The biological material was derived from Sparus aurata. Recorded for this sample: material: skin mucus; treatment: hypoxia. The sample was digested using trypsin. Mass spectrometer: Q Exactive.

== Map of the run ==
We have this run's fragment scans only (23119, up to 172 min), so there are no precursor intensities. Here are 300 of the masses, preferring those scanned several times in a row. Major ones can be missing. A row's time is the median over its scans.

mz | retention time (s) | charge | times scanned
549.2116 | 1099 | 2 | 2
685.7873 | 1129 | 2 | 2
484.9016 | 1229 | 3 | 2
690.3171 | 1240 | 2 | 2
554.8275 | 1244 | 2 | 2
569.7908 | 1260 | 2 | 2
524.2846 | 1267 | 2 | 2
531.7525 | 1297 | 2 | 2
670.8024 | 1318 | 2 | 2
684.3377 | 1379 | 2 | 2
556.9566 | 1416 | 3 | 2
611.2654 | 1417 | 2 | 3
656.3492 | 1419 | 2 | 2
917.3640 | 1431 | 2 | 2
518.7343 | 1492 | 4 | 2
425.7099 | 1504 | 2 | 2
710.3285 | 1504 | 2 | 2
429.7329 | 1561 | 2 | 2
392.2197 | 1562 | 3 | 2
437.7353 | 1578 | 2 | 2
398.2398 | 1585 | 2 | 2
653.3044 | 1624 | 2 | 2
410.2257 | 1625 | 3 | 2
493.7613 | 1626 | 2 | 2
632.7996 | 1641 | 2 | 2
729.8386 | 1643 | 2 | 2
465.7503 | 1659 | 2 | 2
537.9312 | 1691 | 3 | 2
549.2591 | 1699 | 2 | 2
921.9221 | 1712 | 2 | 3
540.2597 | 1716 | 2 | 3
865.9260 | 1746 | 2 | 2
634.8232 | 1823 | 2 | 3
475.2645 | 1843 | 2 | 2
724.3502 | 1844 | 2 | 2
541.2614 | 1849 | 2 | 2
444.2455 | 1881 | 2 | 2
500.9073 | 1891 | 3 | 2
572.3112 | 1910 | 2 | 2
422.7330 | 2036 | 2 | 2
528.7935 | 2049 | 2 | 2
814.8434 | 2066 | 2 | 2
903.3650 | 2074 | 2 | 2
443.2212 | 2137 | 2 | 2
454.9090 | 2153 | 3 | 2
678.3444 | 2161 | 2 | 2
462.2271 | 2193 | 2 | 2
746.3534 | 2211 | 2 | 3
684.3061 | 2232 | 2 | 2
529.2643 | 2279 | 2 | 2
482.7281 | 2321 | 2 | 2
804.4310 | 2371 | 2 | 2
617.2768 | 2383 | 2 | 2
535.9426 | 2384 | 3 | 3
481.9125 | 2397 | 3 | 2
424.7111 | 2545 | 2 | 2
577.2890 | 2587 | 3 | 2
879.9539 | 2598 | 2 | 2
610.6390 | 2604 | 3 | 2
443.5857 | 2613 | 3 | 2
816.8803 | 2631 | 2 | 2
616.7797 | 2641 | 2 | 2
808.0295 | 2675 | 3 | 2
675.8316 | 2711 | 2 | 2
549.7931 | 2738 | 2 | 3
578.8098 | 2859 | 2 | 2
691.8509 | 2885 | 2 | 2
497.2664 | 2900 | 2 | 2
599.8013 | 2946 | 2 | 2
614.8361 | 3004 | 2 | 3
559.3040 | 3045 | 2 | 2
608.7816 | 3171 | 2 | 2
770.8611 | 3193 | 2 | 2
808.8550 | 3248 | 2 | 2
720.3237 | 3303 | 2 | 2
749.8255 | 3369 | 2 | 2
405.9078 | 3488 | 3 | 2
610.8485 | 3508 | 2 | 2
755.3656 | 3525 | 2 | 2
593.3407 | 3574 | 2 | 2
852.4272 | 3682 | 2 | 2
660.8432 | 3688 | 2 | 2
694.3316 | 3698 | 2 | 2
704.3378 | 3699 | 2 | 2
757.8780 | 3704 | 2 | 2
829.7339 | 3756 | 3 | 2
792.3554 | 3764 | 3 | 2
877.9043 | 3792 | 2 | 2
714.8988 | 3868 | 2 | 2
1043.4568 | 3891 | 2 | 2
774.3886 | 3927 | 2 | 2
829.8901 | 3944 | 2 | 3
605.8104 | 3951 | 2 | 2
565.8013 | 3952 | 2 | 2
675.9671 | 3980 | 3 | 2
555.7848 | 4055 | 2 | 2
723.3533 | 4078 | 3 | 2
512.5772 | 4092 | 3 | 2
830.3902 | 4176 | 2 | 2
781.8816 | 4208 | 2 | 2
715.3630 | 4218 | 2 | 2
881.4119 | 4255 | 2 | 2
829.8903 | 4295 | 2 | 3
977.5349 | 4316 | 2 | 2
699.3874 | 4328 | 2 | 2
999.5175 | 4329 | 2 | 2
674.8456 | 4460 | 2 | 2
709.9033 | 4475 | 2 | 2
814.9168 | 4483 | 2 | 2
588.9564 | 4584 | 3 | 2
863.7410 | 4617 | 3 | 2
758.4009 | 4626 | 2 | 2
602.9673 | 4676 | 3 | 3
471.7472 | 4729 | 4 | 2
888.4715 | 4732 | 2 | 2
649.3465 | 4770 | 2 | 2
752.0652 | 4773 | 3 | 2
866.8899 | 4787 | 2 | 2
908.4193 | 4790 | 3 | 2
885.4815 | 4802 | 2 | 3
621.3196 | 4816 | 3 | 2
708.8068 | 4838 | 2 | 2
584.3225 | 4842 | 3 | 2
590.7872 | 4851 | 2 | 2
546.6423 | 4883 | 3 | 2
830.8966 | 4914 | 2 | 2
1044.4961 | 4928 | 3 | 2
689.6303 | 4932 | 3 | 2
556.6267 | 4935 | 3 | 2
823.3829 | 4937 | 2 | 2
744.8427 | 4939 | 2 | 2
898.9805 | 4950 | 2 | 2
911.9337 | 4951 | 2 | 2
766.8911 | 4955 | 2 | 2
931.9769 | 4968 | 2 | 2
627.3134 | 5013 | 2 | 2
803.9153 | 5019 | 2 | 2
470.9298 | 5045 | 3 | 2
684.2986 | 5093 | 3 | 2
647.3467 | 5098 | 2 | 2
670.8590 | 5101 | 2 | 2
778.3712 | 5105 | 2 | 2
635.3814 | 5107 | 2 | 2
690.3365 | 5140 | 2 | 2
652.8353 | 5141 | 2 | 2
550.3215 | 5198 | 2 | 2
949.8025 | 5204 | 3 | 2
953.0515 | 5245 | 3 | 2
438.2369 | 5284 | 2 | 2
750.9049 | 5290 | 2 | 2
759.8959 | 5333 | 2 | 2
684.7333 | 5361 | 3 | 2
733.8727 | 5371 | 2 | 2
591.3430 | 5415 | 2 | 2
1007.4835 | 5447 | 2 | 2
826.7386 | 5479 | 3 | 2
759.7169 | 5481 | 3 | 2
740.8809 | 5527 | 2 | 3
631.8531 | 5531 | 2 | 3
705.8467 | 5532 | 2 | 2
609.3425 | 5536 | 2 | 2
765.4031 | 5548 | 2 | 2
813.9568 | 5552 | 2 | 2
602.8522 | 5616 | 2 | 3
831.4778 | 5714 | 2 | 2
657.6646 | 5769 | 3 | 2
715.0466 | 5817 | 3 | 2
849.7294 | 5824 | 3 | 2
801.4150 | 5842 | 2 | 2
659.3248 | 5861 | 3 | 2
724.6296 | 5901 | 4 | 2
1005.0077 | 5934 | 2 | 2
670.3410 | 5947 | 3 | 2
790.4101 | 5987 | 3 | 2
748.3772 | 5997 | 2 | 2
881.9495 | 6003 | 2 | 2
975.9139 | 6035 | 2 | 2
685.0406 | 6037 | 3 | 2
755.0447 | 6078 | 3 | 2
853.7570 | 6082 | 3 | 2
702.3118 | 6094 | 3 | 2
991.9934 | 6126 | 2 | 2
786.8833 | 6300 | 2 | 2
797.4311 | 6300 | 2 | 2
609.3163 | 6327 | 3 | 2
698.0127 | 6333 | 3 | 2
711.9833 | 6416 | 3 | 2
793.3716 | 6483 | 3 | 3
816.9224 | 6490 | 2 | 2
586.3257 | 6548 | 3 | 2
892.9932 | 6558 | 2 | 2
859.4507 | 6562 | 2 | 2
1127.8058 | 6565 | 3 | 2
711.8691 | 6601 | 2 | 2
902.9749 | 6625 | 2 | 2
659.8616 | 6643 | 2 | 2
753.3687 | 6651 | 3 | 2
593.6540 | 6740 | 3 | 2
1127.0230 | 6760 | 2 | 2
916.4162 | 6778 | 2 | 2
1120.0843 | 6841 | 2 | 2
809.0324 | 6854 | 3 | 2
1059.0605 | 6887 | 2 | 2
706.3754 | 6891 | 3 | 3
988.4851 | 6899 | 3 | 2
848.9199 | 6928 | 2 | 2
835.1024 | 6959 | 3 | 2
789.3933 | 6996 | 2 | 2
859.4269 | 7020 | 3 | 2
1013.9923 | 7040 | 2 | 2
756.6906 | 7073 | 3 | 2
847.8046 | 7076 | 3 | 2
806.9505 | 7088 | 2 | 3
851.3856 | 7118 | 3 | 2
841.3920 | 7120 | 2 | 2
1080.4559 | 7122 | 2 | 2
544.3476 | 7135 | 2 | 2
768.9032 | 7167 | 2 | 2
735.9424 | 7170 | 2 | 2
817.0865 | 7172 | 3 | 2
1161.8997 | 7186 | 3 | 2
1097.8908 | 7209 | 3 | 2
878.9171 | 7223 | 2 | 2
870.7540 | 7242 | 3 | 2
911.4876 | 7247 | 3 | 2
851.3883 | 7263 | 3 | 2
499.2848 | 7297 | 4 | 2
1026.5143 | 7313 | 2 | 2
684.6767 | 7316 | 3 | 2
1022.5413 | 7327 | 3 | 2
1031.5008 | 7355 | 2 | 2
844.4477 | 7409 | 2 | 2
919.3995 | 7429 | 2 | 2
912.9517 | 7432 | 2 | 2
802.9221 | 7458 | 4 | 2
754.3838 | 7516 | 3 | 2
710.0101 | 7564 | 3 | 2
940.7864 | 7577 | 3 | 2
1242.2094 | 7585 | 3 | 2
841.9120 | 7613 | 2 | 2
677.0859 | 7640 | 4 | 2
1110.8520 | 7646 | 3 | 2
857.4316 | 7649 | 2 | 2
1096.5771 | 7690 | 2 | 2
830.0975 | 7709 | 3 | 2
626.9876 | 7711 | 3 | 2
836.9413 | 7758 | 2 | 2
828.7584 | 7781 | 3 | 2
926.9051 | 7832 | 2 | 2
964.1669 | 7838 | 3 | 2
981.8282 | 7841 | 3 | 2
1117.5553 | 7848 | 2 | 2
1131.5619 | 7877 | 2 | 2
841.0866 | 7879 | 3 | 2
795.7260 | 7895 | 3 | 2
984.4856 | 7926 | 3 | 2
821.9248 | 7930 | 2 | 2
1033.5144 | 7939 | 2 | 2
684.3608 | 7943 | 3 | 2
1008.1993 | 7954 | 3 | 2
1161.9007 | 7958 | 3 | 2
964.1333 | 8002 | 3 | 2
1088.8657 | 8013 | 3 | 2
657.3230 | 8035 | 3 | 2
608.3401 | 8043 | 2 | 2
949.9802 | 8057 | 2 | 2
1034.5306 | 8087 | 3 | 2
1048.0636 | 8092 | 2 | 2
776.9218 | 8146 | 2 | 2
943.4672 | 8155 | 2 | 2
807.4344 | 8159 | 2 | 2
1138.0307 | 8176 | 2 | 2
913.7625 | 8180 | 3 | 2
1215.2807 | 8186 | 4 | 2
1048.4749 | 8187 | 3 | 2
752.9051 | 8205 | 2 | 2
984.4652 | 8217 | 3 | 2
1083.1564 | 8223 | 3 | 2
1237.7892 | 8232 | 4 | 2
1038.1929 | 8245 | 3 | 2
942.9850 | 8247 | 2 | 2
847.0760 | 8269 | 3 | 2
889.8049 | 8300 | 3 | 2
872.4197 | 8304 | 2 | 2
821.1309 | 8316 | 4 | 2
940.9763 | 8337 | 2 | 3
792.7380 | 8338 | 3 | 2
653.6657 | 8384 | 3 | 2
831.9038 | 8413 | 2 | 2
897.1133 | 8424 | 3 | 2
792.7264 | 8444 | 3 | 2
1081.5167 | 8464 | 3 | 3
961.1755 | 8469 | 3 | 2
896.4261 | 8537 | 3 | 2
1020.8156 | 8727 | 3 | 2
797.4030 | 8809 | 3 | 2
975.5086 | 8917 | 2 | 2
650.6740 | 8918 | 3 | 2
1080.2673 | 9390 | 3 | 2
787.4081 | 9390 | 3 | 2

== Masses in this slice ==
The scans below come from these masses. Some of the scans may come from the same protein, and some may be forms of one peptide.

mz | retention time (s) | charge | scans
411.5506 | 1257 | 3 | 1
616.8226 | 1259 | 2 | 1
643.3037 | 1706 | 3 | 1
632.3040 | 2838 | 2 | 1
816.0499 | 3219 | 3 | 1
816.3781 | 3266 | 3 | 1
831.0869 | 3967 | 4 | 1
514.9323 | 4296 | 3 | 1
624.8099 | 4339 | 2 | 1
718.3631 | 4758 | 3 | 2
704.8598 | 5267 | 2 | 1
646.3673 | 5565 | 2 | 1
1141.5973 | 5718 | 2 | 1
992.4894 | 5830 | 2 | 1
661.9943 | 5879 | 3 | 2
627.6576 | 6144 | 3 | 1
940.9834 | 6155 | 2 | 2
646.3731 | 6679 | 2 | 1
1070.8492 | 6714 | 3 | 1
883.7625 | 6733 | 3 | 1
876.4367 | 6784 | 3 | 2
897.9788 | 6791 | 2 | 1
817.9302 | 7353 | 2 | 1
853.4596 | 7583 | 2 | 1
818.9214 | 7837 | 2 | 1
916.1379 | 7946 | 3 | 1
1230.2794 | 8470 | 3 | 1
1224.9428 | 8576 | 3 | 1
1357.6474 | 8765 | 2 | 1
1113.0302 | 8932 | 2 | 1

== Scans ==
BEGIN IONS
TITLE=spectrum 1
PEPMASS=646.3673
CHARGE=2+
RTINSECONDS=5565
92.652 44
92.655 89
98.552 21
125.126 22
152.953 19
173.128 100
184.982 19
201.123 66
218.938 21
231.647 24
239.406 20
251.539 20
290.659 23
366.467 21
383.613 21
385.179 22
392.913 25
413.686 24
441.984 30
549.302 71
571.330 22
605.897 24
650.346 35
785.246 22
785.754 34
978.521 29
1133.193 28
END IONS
Suggested sequence: SILSLQTPTGFK (confidence 90%)
From: arylamine N-acetyltransferase (NAT1, A0A671XAB8)
Ion assignments: [(173.13, "a2"), (201.12, "b2"), (549.30, "y5"), (650.35, "y6"), (978.52, "y9")]

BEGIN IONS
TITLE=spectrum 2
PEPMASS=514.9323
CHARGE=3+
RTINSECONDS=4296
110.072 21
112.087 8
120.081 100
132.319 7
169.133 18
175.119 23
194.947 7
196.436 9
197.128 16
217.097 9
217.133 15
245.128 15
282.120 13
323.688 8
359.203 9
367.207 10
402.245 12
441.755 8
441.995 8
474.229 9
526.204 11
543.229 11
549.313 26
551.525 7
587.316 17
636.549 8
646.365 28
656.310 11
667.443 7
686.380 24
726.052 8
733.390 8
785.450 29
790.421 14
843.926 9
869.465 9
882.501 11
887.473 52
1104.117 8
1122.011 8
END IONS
Suggested sequence: FNGSHIPGSPFQVR (confidence 99%)
From: Filamin B (FLNB, A0A671XU40)
Ion assignments: [(110.07, "immonium H"), (112.09, "immonium R-NH3"), (120.08, "immonium F"), (175.12, "y1"), (282.12, "int. GSH"), (323.69, "y5++"), (367.21, "y6++"), (402.25, "y3"), (526.20, "b5-NH3"), (543.23, "b5"), (549.31, "y4"), (646.37, "y5"), (656.31, "b6"), (733.39, "y6"), (790.42, "y7"), (869.47, "y8-H2O"), (887.47, "y8")]
Probably mixed in: FPVVLDSPR, 2+, precursor 515.29. Ions: b2 245.13, y3 359.20, y4 474.23, y5 587.32, y6 686.38, y7 785.45, y8 882.50

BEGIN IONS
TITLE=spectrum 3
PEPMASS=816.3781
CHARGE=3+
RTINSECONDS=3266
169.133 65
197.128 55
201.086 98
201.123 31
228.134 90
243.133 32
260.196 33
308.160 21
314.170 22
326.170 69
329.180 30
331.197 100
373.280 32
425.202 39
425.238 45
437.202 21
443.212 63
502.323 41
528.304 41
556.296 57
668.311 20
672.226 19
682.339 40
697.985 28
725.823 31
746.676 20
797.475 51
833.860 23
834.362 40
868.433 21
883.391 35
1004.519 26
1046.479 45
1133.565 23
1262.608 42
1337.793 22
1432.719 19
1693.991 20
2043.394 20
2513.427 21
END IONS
Suggested sequence: GVAEPVEVTDN[+0.9840]GDGTHSVSYTPSK (confidence 90%)
From: Filamin B (FLNB, A0A671XU40)
Ion assignments: [(228.13, "b3"), (308.16, "int. EPV-H2O"), (314.17, "y3-NH3"), (326.17, "int. EPV"), (331.20, "y3"), (425.24, "int. PVEV"), (437.20, "int. SVSY"), (668.31, "y13++"), (682.34, "b7"), (725.82, "y14++"), (833.86, "b17++"), (834.36, "b17++ isotope"), (868.43, "y8"), (883.39, "b18++")]

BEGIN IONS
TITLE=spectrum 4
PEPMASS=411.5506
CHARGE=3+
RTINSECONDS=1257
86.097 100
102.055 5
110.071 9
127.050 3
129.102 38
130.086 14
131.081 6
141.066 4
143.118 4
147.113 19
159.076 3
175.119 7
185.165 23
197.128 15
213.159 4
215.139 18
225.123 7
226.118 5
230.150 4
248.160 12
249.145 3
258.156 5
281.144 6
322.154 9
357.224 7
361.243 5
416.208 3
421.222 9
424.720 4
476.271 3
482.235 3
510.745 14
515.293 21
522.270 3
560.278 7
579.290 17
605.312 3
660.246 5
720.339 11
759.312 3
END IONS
Suggested sequence: IVGDKDEDITK (confidence 99%)
From: Crystallin beta-gamma domain containing 1a (crybg1a, A0A671W128)
Ion assignments: [(86.10, "immonium L/I"), (102.06, "immonium E"), (129.10, "y1-H2O"), (130.09, "y1-NH3"), (147.11, "y1"), (185.17, "a2"), (197.13, "int. IT-H2O"), (213.16, "b2"), (215.14, "int. IT"), (230.15, "y2-H2O"), (248.16, "y2"), (361.24, "y3"), (416.21, "y7-NH3++"), (424.72, "y7++"), (476.27, "y4"), (482.24, "y8++"), (510.75, "y9++"), (560.28, "y10++"), (605.31, "y5"), (720.34, "y6")]

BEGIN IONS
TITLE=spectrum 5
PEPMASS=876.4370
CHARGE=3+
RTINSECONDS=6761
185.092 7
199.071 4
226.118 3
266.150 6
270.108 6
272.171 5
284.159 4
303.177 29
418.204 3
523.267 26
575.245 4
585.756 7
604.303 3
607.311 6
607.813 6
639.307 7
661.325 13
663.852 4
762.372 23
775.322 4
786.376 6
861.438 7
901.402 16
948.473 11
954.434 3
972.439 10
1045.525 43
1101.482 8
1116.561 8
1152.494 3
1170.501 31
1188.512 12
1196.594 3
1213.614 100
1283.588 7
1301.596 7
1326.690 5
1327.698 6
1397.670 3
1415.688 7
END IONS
Suggested sequence: TPQPSQFDAESILPAPSVTGSVDGAR (confidence 99%)
From: Caveolae associated protein 2a (CAVIN2, A0A671W2Q9)
Ion assignments: [(185.09, "int. PS"), (226.12, "int. PQ"), (266.15, "int. PAP"), (284.16, "int. PSV"), (303.18, "y3"), (418.20, "y4"), (523.27, "y11++"), (575.25, "int. PSQFD"), (604.30, "y6"), (607.31, "y13++"), (607.81, "y13++ isotope"), (639.31, "b6"), (661.33, "y7"), (663.85, "y14++"), (762.37, "y8"), (786.38, "b7"), (861.44, "y9"), (901.40, "b8"), (948.47, "y10"), (954.43, "b9-H2O"), (972.44, "b9"), (1045.53, "y11"), (1101.48, "b10"), (1116.56, "y12"), (1170.50, "b11-H2O"), (1188.51, "b11"), (1196.59, "y13-NH3"), (1213.61, "y13"), (1283.59, "b12-H2O"), (1301.60, "b12"), (1326.69, "y14"), (1327.70, "y14 isotope")]

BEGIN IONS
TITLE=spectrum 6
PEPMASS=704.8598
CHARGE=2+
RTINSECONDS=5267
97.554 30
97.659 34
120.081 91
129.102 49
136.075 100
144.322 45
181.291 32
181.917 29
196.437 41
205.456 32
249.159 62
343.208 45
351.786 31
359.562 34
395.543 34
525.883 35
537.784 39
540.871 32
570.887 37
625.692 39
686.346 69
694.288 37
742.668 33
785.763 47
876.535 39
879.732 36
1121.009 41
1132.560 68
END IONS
Suggested sequence: IYAEFVEVDAPR (confidence 90%)
From: Regulator of G-protein signaling 1 (RGS13, A0A671VPF3)
Ion assignments: [(120.08, "immonium F"), (136.08, "immonium Y"), (249.16, "a2"), (343.21, "y3"), (686.35, "y6"), (1132.56, "y10")]

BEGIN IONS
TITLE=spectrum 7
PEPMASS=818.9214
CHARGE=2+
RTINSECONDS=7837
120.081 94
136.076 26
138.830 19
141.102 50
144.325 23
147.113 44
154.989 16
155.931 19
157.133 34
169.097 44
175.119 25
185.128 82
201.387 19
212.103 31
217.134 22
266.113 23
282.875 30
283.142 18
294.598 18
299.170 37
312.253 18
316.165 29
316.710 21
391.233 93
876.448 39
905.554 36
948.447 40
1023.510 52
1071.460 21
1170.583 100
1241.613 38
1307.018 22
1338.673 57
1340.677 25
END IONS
Suggested sequence: IANPAFFEDLQPFK (confidence 99%)
From: Calnexin (CANX, A0A671UDM8)
Ion assignments: [(120.08, "immonium F"), (141.10, "int. PA-CO"), (147.11, "y1"), (157.13, "a2"), (169.10, "int. PA"), (185.13, "b2"), (212.10, "int. NP"), (283.14, "int. ANP"), (299.17, "b3"), (316.17, "int. PAF"), (391.23, "y3"), (876.45, "y7"), (1023.51, "y8"), (1170.58, "y9"), (1241.61, "y10"), (1338.67, "y11")]

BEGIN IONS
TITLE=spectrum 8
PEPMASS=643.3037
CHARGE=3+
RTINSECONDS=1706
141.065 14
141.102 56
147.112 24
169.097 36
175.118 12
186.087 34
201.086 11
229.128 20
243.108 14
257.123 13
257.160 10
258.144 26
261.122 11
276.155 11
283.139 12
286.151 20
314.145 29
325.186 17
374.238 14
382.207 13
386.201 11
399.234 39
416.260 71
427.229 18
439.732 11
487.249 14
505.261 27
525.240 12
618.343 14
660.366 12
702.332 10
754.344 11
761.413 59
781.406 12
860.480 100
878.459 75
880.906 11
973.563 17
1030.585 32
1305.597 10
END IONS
Suggested sequence: PANNQVEC[+57.0215]HPYLTQEK (confidence 99%)
From: aldose reductase (AKR1B1, A0A671YFB2)
Ion assignments: [(141.10, "a2"), (147.11, "y1"), (169.10, "b2"), (258.14, "y2-H2O"), (276.16, "y2"), (283.14, "b3"), (386.20, "y3-H2O"), (439.73, "y7++"), (487.25, "y4-H2O"), (505.26, "y4"), (525.24, "b5"), (618.34, "y5"), (702.33, "y11++"), (781.41, "y6"), (878.46, "y7")]

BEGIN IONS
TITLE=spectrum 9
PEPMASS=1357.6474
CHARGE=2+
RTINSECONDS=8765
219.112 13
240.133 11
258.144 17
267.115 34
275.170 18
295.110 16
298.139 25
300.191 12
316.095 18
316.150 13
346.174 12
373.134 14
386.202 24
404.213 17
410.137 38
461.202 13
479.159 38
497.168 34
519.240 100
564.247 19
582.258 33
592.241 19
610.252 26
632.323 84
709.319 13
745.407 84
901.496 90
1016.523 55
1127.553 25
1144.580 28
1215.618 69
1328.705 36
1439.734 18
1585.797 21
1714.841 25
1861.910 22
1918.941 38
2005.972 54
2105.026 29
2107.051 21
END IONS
Suggested sequence: YMDSIVSGFEEQLAQDGVIIDEQK (confidence 99%)
From: Envoplakin-like (LOC115575925, A0A671TZM8)
Ion assignments: [(258.14, "y2-NH3"), (267.12, "a2"), (275.17, "y2"), (295.11, "b2"), (298.14, "int. DSI-H2O"), (300.19, "int. SIV"), (316.15, "int. DSI"), (373.13, "int. DEQ"), (386.20, "y3-H2O"), (404.21, "y3"), (410.14, "b3"), (479.16, "b4-H2O"), (497.17, "b4"), (519.24, "y4"), (582.26, "a5"), (592.24, "b5-H2O"), (610.25, "b5"), (632.32, "y5"), (709.32, "b6"), (745.41, "y6"), (901.50, "y8"), (1016.52, "y9"), (1127.55, "y10-NH3"), (1144.58, "y10"), (1215.62, "y11"), (1328.71, "y12"), (1439.73, "y13-NH3"), (1585.80, "y14"), (1714.84, "y15"), (1861.91, "y16"), (1918.94, "y17"), (2005.97, "y18"), (2105.03, "y19")]

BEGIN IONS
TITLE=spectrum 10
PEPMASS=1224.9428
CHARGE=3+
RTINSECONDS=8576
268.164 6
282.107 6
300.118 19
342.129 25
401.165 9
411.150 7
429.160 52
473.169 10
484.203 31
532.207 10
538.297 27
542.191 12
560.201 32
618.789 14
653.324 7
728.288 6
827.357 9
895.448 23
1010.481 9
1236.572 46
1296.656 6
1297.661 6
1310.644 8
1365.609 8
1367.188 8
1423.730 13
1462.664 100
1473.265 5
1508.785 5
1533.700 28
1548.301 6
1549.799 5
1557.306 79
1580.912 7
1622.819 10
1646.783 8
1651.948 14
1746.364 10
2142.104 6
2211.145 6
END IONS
Suggested sequence: SPDEMPAVLISRPQTGLSFLAPEPEDLEDLYSR (confidence 99%)
From: 26S proteasome regulatory subunit 6B (PSMC4, A0A671Y2M8)
Ion assignments: [(268.16, "int. PAV"), (282.11, "b3-H2O"), (300.12, "b3"), (342.13, "int. PDE"), (401.17, "a4"), (411.15, "b4-H2O"), (429.16, "b4"), (473.17, "int. PDEM"), (532.21, "a5"), (538.30, "y4"), (542.19, "b5-H2O"), (560.20, "b5"), (618.79, "y10++"), (653.32, "y5"), (728.29, "b7"), (827.36, "b8"), (895.45, "y7"), (1010.48, "y8"), (1236.57, "y10"), (1296.66, "b12"), (1297.66, "b12 isotope"), (1310.64, "y23++"), (1365.61, "y11"), (1367.19, "y24++"), (1423.73, "y25++"), (1462.66, "y12"), (1473.27, "y26++"), (1508.79, "y27++"), (1533.70, "y13"), (1548.30, "y28-H2O++"), (1557.31, "y28++"), (1622.82, "b15"), (1646.78, "y14"), (2211.15, "b21")]

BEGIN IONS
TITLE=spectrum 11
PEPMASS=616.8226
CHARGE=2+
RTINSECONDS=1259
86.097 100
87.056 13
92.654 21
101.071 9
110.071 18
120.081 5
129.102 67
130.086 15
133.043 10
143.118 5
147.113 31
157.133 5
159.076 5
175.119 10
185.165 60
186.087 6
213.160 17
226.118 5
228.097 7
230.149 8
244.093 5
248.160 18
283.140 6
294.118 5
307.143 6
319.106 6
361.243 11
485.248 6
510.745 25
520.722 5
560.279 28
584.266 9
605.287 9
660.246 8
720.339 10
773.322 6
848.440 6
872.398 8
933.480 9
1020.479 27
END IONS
Same neutral mass as scan 4, at another charge and at about the same time. The peaks in common include scan 4's b2, y1, y2, y3, y6, y9++ and y10++.
Suggested sequence: IVGDKDEDITK (confidence 99%)
From: Crystallin beta-gamma domain containing 1a (crybg1a, A0A671W128)
Ion assignments: [(86.10, "immonium L/I"), (129.10, "y1-H2O"), (130.09, "y1-NH3"), (147.11, "y1"), (185.17, "a2"), (213.16, "b2"), (230.15, "y2-H2O"), (248.16, "y2"), (361.24, "y3"), (510.75, "y9++"), (560.28, "y10++"), (720.34, "y6"), (848.44, "y7"), (872.40, "b8"), (1020.48, "y9")]

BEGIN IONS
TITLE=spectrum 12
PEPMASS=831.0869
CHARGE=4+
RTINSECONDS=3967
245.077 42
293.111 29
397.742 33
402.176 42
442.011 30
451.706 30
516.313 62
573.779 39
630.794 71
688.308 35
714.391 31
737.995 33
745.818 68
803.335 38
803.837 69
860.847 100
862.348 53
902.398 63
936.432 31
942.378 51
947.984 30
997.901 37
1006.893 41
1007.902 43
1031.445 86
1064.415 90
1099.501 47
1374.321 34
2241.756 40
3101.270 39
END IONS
Suggested sequence: TYHGTLNDEYDEYDDDDDEDRNDEVIR (confidence 90%)
From: Envoplakin-like (LOC115575925, A0A671TZM8)
Ion assignments: [(245.08, "int. DE"), (293.11, "int. EY"), (402.18, "b3"), (451.71, "b8++"), (516.31, "y4"), (630.79, "y10++"), (688.31, "y11++"), (745.82, "y12++"), (803.34, "y13++"), (803.84, "y13++ isotope"), (860.85, "y14++"), (902.40, "b8"), (942.38, "y15++"), (997.90, "y16-H2O++"), (1006.89, "y16++"), (1031.45, "b9"), (1064.42, "y17++")]

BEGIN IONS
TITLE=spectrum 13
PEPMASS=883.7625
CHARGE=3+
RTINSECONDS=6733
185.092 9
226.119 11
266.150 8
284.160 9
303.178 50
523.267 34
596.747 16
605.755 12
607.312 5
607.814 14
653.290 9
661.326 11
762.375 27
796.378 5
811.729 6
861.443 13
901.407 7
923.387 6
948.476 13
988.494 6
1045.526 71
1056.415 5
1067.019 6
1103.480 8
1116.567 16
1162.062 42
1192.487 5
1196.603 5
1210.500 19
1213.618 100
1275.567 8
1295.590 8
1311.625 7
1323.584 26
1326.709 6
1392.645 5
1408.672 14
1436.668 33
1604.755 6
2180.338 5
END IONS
Suggested sequence: TPQPSQFDAESILPAPSVTGSVDGAR, carrying a sodium ion in place of a proton (+21.982 Da) at an undetermined site (confidence 40%) or another sequence or form (confidence 60%)
From: Caveolae associated protein 2a (CAVIN2, A0A671W2Q9), if the peptide is right
Ion assignments: [(185.09, "int. PS"), (226.12, "int. PQ"), (266.15, "int. PAP"), (284.16, "int. PSV"), (303.18, "y3"), (523.27, "y11++"), (607.31, "y13++"), (661.33, "y7"), (762.38, "y8"), (861.44, "y9"), (901.41, "b8"), (948.48, "y10"), (1045.53, "y11"), (1116.57, "y12"), (1162.06, "y23++"), (1192.49, "b11-H2O"), (1196.60, "y13-NH3"), (1210.50, "b11"), (1213.62, "y13"), (1295.59, "a12"), (1323.58, "b12"), (1326.71, "y14"), (1408.67, "a13"), (1436.67, "b13"), (1604.76, "b15")]

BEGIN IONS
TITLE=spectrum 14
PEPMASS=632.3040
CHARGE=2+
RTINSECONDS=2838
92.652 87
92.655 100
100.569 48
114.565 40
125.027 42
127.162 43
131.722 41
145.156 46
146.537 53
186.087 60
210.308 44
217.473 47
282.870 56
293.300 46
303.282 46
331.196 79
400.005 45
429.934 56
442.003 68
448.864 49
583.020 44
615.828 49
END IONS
Suggested sequence: ANIQM[+15.9949]PFDPSK (confidence 60%) or another sequence or form (confidence 40%)
From: Filamin B (FLNB, A0A671XU40), if the peptide is right
Ion assignments: [(186.09, "b2"), (331.20, "y3")]

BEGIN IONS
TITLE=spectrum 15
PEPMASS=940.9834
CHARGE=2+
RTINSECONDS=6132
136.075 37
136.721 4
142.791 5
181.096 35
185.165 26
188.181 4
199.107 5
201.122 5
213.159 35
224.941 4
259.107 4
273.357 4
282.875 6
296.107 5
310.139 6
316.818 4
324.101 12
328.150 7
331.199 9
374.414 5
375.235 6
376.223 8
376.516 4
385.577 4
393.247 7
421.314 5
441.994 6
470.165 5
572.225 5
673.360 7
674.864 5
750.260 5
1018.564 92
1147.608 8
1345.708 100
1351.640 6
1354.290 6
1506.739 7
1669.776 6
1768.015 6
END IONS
Suggested sequence: VIYC[+57.0215]PTEPGNYIVSIR (confidence 90%)
From: Filamin B (FLNB, A0A671XU40)
Ion assignments: [(136.08, "immonium Y"), (181.10, "int. PT-H2O"), (185.17, "a2"), (199.11, "int. PT"), (201.12, "int. SI"), (213.16, "b2"), (296.11, "int. YC[+57.0215]-CO"), (310.14, "int. PTE-H2O"), (324.10, "int. YC[+57.0215]"), (328.15, "int. PTE"), (375.24, "y3"), (376.22, "b3"), (673.36, "y12++"), (1018.56, "y9"), (1147.61, "y10"), (1345.71, "y12"), (1506.74, "b13")]

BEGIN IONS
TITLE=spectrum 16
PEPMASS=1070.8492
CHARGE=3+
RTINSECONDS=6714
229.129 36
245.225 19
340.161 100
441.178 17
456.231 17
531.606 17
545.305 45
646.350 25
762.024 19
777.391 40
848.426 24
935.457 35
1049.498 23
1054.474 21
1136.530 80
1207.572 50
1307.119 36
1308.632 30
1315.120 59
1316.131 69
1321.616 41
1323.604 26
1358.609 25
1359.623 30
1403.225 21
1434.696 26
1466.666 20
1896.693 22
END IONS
Suggested sequence: EIPNQPPMDAHTANFLLNASNSAMTPATTR (confidence 90%)
From: ATP-citrate synthase (ACLY, A0A671Y113)
Ion assignments: [(340.16, "int. PNQ"), (441.18, "int. PPMD"), (545.31, "y5"), (646.35, "y6"), (777.39, "y7"), (848.43, "y8"), (935.46, "y9"), (1049.50, "y10"), (1136.53, "y11"), (1207.57, "y12"), (1315.12, "y25++"), (1321.62, "y13"), (1434.70, "y14")]

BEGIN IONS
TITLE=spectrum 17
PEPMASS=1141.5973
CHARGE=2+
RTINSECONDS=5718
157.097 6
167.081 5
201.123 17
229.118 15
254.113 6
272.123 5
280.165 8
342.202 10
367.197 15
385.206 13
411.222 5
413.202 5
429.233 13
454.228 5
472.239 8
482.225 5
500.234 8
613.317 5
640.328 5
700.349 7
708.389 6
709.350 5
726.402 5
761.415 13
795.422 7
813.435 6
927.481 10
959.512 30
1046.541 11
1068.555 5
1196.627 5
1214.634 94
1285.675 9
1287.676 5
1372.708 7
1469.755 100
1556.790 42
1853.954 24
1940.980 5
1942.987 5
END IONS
Suggested sequence: DIISPSLSPSAPASPTPTSTLSR (confidence 99%)
From: Caveolae associated protein 2a (CAVIN2, A0A671W2Q9)
Ion assignments: [(201.12, "a2"), (229.12, "b2"), (254.11, "int. SPS-H2O"), (272.12, "int. SPS"), (342.20, "b3"), (385.21, "int. ISPS"), (411.22, "b4-H2O"), (429.23, "b4"), (454.23, "int. PASPT"), (613.32, "b6"), (708.39, "b7-H2O"), (726.40, "b7"), (761.42, "y7"), (795.42, "b8-H2O"), (813.44, "b8"), (927.48, "y19++"), (959.51, "y9"), (1046.54, "y10"), (1068.56, "b11"), (1196.63, "y12-H2O"), (1214.63, "y12"), (1285.68, "y13"), (1372.71, "y14"), (1469.76, "y15"), (1556.79, "y16"), (1853.95, "y19"), (1940.98, "y20")]

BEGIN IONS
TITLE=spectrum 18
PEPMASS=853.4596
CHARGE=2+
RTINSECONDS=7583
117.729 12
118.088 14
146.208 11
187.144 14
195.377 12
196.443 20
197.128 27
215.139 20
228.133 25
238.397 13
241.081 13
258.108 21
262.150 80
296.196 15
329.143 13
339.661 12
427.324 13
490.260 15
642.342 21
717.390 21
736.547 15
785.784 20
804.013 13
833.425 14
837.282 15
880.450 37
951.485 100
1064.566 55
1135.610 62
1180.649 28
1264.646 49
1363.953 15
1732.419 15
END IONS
Suggested sequence: ITVQEALAYNLIDSR (confidence 99%)
From: Envoplakin-like (LOC115575925, A0A671TZM8)
Ion assignments: [(187.14, "a2"), (197.13, "b2-H2O"), (215.14, "b2"), (228.13, "int. VQ"), (258.11, "int. QE"), (262.15, "y2"), (296.20, "b3-H2O"), (329.14, "int. QEA"), (490.26, "y4"), (642.34, "b6"), (717.39, "y6"), (880.45, "y7"), (951.49, "y8"), (1064.57, "y9"), (1135.61, "y10"), (1264.65, "y11")]

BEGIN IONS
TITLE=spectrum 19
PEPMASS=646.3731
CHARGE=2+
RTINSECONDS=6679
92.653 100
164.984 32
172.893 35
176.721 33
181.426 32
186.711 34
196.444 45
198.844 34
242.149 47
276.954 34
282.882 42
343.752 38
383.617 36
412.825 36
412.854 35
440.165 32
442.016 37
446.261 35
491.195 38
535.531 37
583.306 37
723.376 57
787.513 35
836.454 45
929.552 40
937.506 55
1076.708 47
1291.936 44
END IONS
Suggested sequence: LAGLTLFVTGGSR (confidence 90%)
From: Hydroxysteroid dehydrogenase-like protein 2 (HSDL2, A0A671W370)
Ion assignments: [(242.15, "b3"), (723.38, "y7"), (836.45, "y8"), (937.51, "y9")]

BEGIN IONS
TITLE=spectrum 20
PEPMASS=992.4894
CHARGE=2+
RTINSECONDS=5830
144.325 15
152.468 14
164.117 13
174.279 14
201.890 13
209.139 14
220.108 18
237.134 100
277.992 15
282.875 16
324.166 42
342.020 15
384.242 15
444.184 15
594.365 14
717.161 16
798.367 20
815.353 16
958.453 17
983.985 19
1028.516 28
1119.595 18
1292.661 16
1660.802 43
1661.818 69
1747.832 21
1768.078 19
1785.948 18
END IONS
Suggested sequence: VHSPSGALEEC[+57.0215]VVTELEK (confidence 60%) or another sequence or form (confidence 40%)
From: Filamin B (FLNB, A0A671XU40), if the peptide is right
Ion assignments: [(209.14, "a2"), (237.13, "b2"), (324.17, "b3"), (798.37, "b15++"), (1660.80, "y15"), (1661.82, "y15 isotope"), (1747.83, "y16")]

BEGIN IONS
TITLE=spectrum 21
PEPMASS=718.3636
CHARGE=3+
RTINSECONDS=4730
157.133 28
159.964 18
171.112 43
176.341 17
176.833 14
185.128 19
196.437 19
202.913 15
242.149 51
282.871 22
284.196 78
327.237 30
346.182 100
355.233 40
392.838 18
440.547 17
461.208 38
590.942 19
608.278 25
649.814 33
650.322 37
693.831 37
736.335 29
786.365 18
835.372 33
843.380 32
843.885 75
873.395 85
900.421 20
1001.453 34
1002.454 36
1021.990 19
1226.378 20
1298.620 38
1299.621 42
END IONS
Suggested sequence: LGLAINGESPSIQHQFN[+0.9840]GNR (confidence 98%)
From: Caveolae associated protein 2a (CAVIN2, A0A671W2Q9)
Ion assignments: [(157.13, "int. LA-CO"), (171.11, "b2"), (185.13, "int. LA"), (242.15, "int. IQ"), (284.20, "b3"), (327.24, "a4"), (346.18, "y3"), (355.23, "b4"), (461.21, "y4"), (608.28, "y5"), (649.81, "y11++"), (650.32, "y11++ isotope"), (736.34, "y6"), (786.37, "y14++"), (843.38, "y15++"), (873.40, "y7"), (1001.45, "y8"), (1002.45, "y8 isotope"), (1298.62, "y11"), (1299.62, "y11 isotope")]

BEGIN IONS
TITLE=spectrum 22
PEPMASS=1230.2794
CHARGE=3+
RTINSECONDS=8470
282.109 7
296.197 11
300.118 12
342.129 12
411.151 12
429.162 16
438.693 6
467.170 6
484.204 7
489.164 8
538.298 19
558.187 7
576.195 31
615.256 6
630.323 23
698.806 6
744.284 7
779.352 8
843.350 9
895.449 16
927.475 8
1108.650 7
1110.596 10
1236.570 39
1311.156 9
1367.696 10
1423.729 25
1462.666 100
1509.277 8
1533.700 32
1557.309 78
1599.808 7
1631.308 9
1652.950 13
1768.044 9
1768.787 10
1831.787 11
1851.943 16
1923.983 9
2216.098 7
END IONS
Relative to scan 10, the neutral mass is about 16.01 Da heavier. The peaks in common include that scan's b4, y4, y7, y10, y12, y13, y25++ and y28++. Moved by the same mass: that scan's b7 to 744.28, b8 to 843.35.
Suggested sequence: SPDEM[+15.9949]PAVLISRPQTGLSFLAPEPEDLEDLYSR (confidence 90%)
From: 26S proteasome regulatory subunit 6B (PSMC4, A0A671Y2M8)
Ion assignments: [(282.11, "b3-H2O"), (300.12, "b3"), (342.13, "int. PDE"), (411.15, "b4-H2O"), (429.16, "b4"), (489.16, "int. PDEM[+15.9949]"), (538.30, "y4"), (558.19, "b5-H2O"), (576.20, "b5"), (744.28, "b7"), (779.35, "b8-CH4SO"), (843.35, "b8"), (895.45, "y7"), (1236.57, "y10"), (1423.73, "y25++"), (1462.67, "y12"), (1533.70, "y13"), (1557.31, "y28++")]

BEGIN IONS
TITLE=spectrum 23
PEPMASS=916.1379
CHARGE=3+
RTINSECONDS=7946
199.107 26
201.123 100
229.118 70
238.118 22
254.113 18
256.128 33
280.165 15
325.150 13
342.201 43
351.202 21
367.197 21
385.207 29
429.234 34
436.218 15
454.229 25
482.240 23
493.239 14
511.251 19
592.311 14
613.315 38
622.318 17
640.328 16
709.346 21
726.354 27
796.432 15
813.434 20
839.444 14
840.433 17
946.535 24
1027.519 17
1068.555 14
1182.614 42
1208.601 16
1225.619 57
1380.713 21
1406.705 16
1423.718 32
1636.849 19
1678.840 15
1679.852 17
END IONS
Compared with scan 17, this peptide measures about 464.21 Da heavier. The peaks in common include scan 17's b2, b3, b4, b6, b8 and b11. Shifted by that mass: scan 17's y7 to 1225.62 (y11 here), y9 to 1423.72 (y13 here), y12 to 1678.84 (y16 here).
Suggested sequence: DIISPSLSPSAPASPTPTSTLSR[+0.9840]MGFK (confidence 90%)
From: Caveolae associated protein 2a (CAVIN2, A0A671W2Q9)
Ion assignments: [(199.11, "int. PT"), (201.12, "a2"), (229.12, "b2"), (238.12, "int. PSA-H2O"), (256.13, "int. PSA"), (342.20, "b3"), (351.20, "y3"), (385.21, "int. ISPS"), (429.23, "b4"), (454.23, "int. PASPT"), (482.24, "y4"), (511.25, "int. PSAPAS"), (613.32, "b6"), (726.35, "y6"), (813.43, "b8"), (839.44, "y7"), (1027.52, "y9"), (1068.56, "b11"), (1208.60, "y11-NH3"), (1225.62, "y11"), (1406.71, "y13-NH3"), (1423.72, "y13"), (1678.84, "y16"), (1679.85, "y16 isotope")]

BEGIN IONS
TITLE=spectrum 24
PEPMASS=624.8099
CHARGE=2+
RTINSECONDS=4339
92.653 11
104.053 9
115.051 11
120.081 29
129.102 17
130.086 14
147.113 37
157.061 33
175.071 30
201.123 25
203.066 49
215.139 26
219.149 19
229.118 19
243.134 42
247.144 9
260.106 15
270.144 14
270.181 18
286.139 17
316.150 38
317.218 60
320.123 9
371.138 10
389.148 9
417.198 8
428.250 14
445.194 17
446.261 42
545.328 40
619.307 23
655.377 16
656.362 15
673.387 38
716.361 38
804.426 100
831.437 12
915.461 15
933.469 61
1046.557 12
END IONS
Suggested sequence: SDLEMQVEGLK (confidence 99%)
From: Keratin 97 (LOC115578798, A0A671TRP5) (or a close relative)
Ion assignments: [(104.05, "immonium M"), (129.10, "y1-H2O"), (130.09, "y1-NH3"), (147.11, "y1"), (175.07, "a2"), (201.12, "int. DL-CO"), (203.07, "b2"), (215.14, "int. LE-CO"), (229.12, "int. DL"), (243.13, "int. LE"), (260.11, "int. MQ"), (286.14, "int. VEG"), (316.15, "b3"), (317.22, "y3"), (371.14, "int. EMQ-H2O"), (389.15, "int. EMQ"), (417.20, "a4"), (428.25, "y4-H2O"), (445.19, "b4"), (446.26, "y4"), (545.33, "y5"), (655.38, "y6-H2O"), (656.36, "y6-NH3"), (673.39, "y6"), (804.43, "y7"), (915.46, "y8-H2O"), (933.47, "y8"), (1046.56, "y9")]

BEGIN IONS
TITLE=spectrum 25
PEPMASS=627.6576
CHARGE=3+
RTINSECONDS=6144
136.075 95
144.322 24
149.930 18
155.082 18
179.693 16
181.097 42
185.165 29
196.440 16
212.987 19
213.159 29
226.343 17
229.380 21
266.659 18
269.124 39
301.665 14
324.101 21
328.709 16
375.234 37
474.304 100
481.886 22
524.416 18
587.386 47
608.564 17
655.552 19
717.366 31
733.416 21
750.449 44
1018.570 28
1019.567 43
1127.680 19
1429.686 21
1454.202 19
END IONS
The same neutral mass as scan 15, at another charge and at about the same time. The peaks in common include that scan's b2, y3 and y9.
Suggested sequence: VIYC[+57.0215]PTEPGNYIVSIR (confidence 90%)
From: Filamin B (FLNB, A0A671XU40)
Ion assignments: [(136.08, "immonium Y"), (155.08, "int. PG"), (185.17, "a2"), (213.16, "b2"), (269.12, "int. PGN"), (324.10, "int. YC[+57.0215]"), (375.23, "y3"), (474.30, "y4"), (587.39, "y5"), (733.42, "y6-NH3"), (750.45, "y6"), (1018.57, "y9")]

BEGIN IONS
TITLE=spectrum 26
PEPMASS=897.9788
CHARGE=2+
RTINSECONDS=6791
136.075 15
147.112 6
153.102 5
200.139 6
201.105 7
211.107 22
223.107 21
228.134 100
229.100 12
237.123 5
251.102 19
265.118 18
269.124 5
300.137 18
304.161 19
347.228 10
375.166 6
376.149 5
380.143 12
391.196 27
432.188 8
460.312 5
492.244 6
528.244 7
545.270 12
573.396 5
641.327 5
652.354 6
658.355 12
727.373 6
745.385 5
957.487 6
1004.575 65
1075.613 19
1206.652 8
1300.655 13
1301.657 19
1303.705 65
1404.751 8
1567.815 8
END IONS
Suggested sequence: VQYTPMAPGNYLISIK (confidence 99%)
From: Filamin B (FLNB, A0A671XU40)
Ion assignments: [(136.08, "immonium Y"), (147.11, "y1"), (200.14, "a2"), (201.11, "int. PM-CO"), (211.11, "b2-NH3"), (228.13, "b2"), (229.10, "int. PM"), (237.12, "int. YT-CO"), (265.12, "int. YT"), (269.12, "int. PGN"), (300.14, "int. PMA"), (347.23, "y3"), (391.20, "b3"), (432.19, "int. PGNY"), (460.31, "y4"), (492.24, "b4"), (545.27, "int. PGNYL"), (573.40, "y5"), (652.35, "y12++"), (658.36, "int. PGNYLI"), (1004.58, "y9"), (1075.61, "y10"), (1206.65, "y11"), (1303.71, "y12"), (1404.75, "y13"), (1567.82, "y14")]

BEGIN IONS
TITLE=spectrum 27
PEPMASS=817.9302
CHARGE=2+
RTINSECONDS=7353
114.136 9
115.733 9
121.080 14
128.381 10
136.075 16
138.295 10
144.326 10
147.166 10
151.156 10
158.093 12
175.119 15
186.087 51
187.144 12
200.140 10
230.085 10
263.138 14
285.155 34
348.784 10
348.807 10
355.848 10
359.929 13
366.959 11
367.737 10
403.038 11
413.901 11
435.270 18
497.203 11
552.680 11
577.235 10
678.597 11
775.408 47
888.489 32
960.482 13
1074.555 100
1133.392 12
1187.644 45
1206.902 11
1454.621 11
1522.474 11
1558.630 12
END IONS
Suggested sequence: GQVYIGELPQDFLR (confidence 99%)
From: Toll interacting protein (TOLLIP, A0A671UBH9)
Ion assignments: [(136.08, "immonium Y"), (158.09, "a2"), (175.12, "y1"), (186.09, "b2"), (263.14, "int. VY"), (285.16, "b3"), (435.27, "y3"), (775.41, "y6"), (888.49, "y7"), (1074.56, "y9"), (1187.64, "y10")]

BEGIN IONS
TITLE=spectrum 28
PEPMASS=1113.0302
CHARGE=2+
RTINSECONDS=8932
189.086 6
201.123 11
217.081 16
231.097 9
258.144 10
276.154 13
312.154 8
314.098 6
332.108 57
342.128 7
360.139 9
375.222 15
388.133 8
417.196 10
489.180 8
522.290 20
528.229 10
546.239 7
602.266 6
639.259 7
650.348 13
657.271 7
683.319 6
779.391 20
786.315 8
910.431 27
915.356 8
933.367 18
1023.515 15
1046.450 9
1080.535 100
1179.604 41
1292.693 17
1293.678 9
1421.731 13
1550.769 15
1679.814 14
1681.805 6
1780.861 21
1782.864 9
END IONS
Suggested sequence: SEDITEEELVGLMEQFVEK (confidence 99%)
From: carbonyl reductase (NADPH) (K7P680)
Ion assignments: [(189.09, "a2"), (217.08, "b2"), (231.10, "int. TE"), (258.14, "y2-H2O"), (276.15, "y2"), (314.10, "b3-H2O"), (332.11, "b3"), (342.13, "int. TEE-H2O"), (360.14, "int. TEE"), (375.22, "y3"), (388.13, "int. EEE"), (489.18, "int. TEEE"), (522.29, "y4"), (528.23, "b5-H2O"), (546.24, "b5"), (650.35, "y5"), (657.27, "b6-H2O"), (779.39, "y6"), (786.32, "b7-H2O"), (910.43, "y7"), (915.36, "b8-H2O"), (933.37, "b8"), (1023.52, "y8"), (1046.45, "b9"), (1080.54, "y9"), (1179.60, "y10"), (1292.69, "y11"), (1421.73, "y12"), (1550.77, "y13"), (1679.81, "y14"), (1780.86, "y15")]

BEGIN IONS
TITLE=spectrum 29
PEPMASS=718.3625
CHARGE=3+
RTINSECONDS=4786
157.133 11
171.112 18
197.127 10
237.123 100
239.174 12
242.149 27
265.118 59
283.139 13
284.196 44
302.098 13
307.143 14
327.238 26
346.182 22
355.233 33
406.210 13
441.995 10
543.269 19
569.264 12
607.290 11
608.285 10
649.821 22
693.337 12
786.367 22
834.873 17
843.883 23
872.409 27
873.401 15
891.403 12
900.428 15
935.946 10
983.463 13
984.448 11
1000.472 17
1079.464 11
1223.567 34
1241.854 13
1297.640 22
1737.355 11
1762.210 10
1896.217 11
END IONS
Same precursor as scan 21. A modification may sit on another residue here, which would move the fragments between the two sites. The peaks in common include that scan's b2, b3, b4 and y3.
Suggested sequence: LGLAIN[+0.9840]GESPSIQHQFNGNR (confidence 50%) or LGLAINGESPSIQHQFN[+0.9840]GNR (confidence 25%) or another sequence or form (confidence 25%)
From: Caveolae associated protein 2a (CAVIN2, A0A671W2Q9), if the peptide is right
Ion assignments (first sequence): [(171.11, "b2"), (242.15, "int. GLA"), (284.20, "b3"), (302.10, "int. N[+0.9840]GE"), (327.24, "a4"), (346.18, "y3"), (355.23, "b4"), (607.29, "y5"), (834.87, "y15-NH3++"), (872.41, "y7"), (891.40, "y16-NH3++"), (1000.47, "y8"), (1297.64, "y11")]

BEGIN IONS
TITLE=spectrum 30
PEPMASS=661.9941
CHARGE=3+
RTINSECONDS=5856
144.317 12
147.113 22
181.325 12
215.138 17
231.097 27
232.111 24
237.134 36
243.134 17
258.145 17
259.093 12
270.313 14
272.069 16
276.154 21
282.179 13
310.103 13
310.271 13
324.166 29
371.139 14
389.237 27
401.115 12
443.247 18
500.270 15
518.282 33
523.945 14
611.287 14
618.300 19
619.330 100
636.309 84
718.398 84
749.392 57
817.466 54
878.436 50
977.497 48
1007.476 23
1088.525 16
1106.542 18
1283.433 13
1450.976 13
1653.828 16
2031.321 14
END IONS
Suggested sequence: VHSPSGALEEC[+57.0215]VVTELEK (confidence 99%)
From: Filamin B (FLNB, A0A671XU40)
Ion assignments: [(147.11, "y1"), (215.14, "int. LE-CO"), (231.10, "int. TE"), (237.13, "b2"), (243.13, "int. LE"), (258.15, "y2-H2O"), (259.09, "int. EE"), (276.15, "y2"), (324.17, "b3"), (389.24, "y3"), (443.25, "int. VTEL"), (500.27, "y4-H2O"), (518.28, "y4"), (618.30, "y10++"), (619.33, "y5"), (636.31, "b7"), (718.40, "y6"), (749.39, "b8"), (817.47, "y7"), (878.44, "b9"), (977.50, "y8"), (1007.48, "b10"), (1088.53, "y9-H2O"), (1106.54, "y9")]

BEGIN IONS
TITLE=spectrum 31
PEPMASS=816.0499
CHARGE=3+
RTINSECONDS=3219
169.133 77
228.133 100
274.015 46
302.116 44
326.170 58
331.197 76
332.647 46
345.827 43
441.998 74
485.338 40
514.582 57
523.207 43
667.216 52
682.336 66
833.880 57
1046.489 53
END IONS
Against scan 3, this peptide measures about 0.98 Da lighter. Recurring here: scan 3's b3, b7 and y3.
Suggested sequence: GVAEPVEVTDNGDGTHSVSYTPSK (confidence 60%) or another sequence or form (confidence 40%)
From: Filamin B (FLNB, A0A671XU40), if the peptide is right
Ion assignments: [(228.13, "b3"), (326.17, "int. EPV"), (331.20, "y3"), (682.34, "b7")]

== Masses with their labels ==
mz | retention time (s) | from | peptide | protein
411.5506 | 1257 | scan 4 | IVGDKDEDITK | crybg1a
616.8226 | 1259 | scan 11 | IVGDKDEDITK | crybg1a
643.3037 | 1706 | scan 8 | PANNQVEC[+57.0215]HPYLTQEK | AKR1B1
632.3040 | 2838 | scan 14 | ANIQM[+15.9949]PFDPSK (uncertain) | FLNB, if the peptide is right
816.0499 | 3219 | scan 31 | GVAEPVEVTDNGDGTHSVSYTPSK (uncertain) | FLNB, if the peptide is right
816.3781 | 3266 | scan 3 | GVAEPVEVTDN[+0.9840]GDGTHSVSYTPSK | FLNB
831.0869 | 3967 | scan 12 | TYHGTLNDEYDEYDDDDDEDRNDEVIR | Envoplakin-like (A0A671TZM8)
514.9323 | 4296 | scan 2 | FNGSHIPGSPFQVR | FLNB
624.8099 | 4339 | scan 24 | SDLEMQVEGLK | Keratin 97 (A0A671TRP5) (or a close relative)
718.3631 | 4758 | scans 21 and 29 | LGLAINGESPSIQHQFN[+0.9840]GNR | CAVIN2
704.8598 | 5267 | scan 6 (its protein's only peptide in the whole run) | IYAEFVEVDAPR | RGS13 (rests on one peptide)
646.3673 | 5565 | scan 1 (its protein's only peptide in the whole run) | SILSLQTPTGFK | NAT1 (rests on one peptide)
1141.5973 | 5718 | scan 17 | DIISPSLSPSAPASPTPTSTLSR | CAVIN2
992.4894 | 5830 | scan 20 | VHSPSGALEEC[+57.0215]VVTELEK (uncertain) | FLNB, if the peptide is right
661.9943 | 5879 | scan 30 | VHSPSGALEEC[+57.0215]VVTELEK | FLNB
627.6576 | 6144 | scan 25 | VIYC[+57.0215]PTEPGNYIVSIR | FLNB
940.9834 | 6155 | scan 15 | VIYC[+57.0215]PTEPGNYIVSIR | FLNB
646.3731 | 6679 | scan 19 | LAGLTLFVTGGSR | HSDL2
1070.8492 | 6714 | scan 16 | EIPNQPPMDAHTANFLLNASNSAMTPATTR | ACLY
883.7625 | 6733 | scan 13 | TPQPSQFDAESILPAPSVTGSVDGAR, carrying a sodium ion in place of a proton (+21.982 Da) at an undetermined site (only a guess) | CAVIN2, if the peptide is right
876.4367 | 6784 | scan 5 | TPQPSQFDAESILPAPSVTGSVDGAR | CAVIN2
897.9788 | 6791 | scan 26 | VQYTPMAPGNYLISIK | FLNB
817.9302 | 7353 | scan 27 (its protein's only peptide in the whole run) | GQVYIGELPQDFLR | TOLLIP (rests on one peptide)
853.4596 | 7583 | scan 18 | ITVQEALAYNLIDSR | Envoplakin-like (A0A671TZM8)
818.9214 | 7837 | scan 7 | IANPAFFEDLQPFK | CANX
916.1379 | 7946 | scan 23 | DIISPSLSPSAPASPTPTSTLSR[+0.9840]MGFK | CAVIN2
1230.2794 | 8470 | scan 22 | SPDEM[+15.9949]PAVLISRPQTGLSFLAPEPEDLEDLYSR | PSMC4
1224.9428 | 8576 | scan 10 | SPDEMPAVLISRPQTGLSFLAPEPEDLEDLYSR | PSMC4
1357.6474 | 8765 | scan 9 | YMDSIVSGFEEQLAQDGVIIDEQK | Envoplakin-like (A0A671TZM8)
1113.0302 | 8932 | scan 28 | SEDITEEELVGLMEQFVEK | carbonyl reductase (NADPH) (K7P680)

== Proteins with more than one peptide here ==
- Scans 2, 3, 15, 25, 26 and 30: 5 peptides of Filamin B (FLNB, A0A671XU40). These scans cover residues 1461-1484, 2060-2075, 2324-2341, 2362-2375 and 2441-2456 of its 2605 residues. Scans 14, 20 and 31 may belong here too.
- Scans 5, 17, 21 and 23: 4 peptides of Caveolae associated protein 2a (CAVIN2, A0A671W2Q9). These scans cover residues 33-59, 203-228 and 403-422 of its 503 residues. Scans 13 and 29 may belong here too.
- Scans 9, 12 and 18: 3 peptides of Envoplakin-like (LOC115575925, A0A671TZM8). These scans cover residues 317-340, 501-527 and 1626-1640 of its 1709 residues.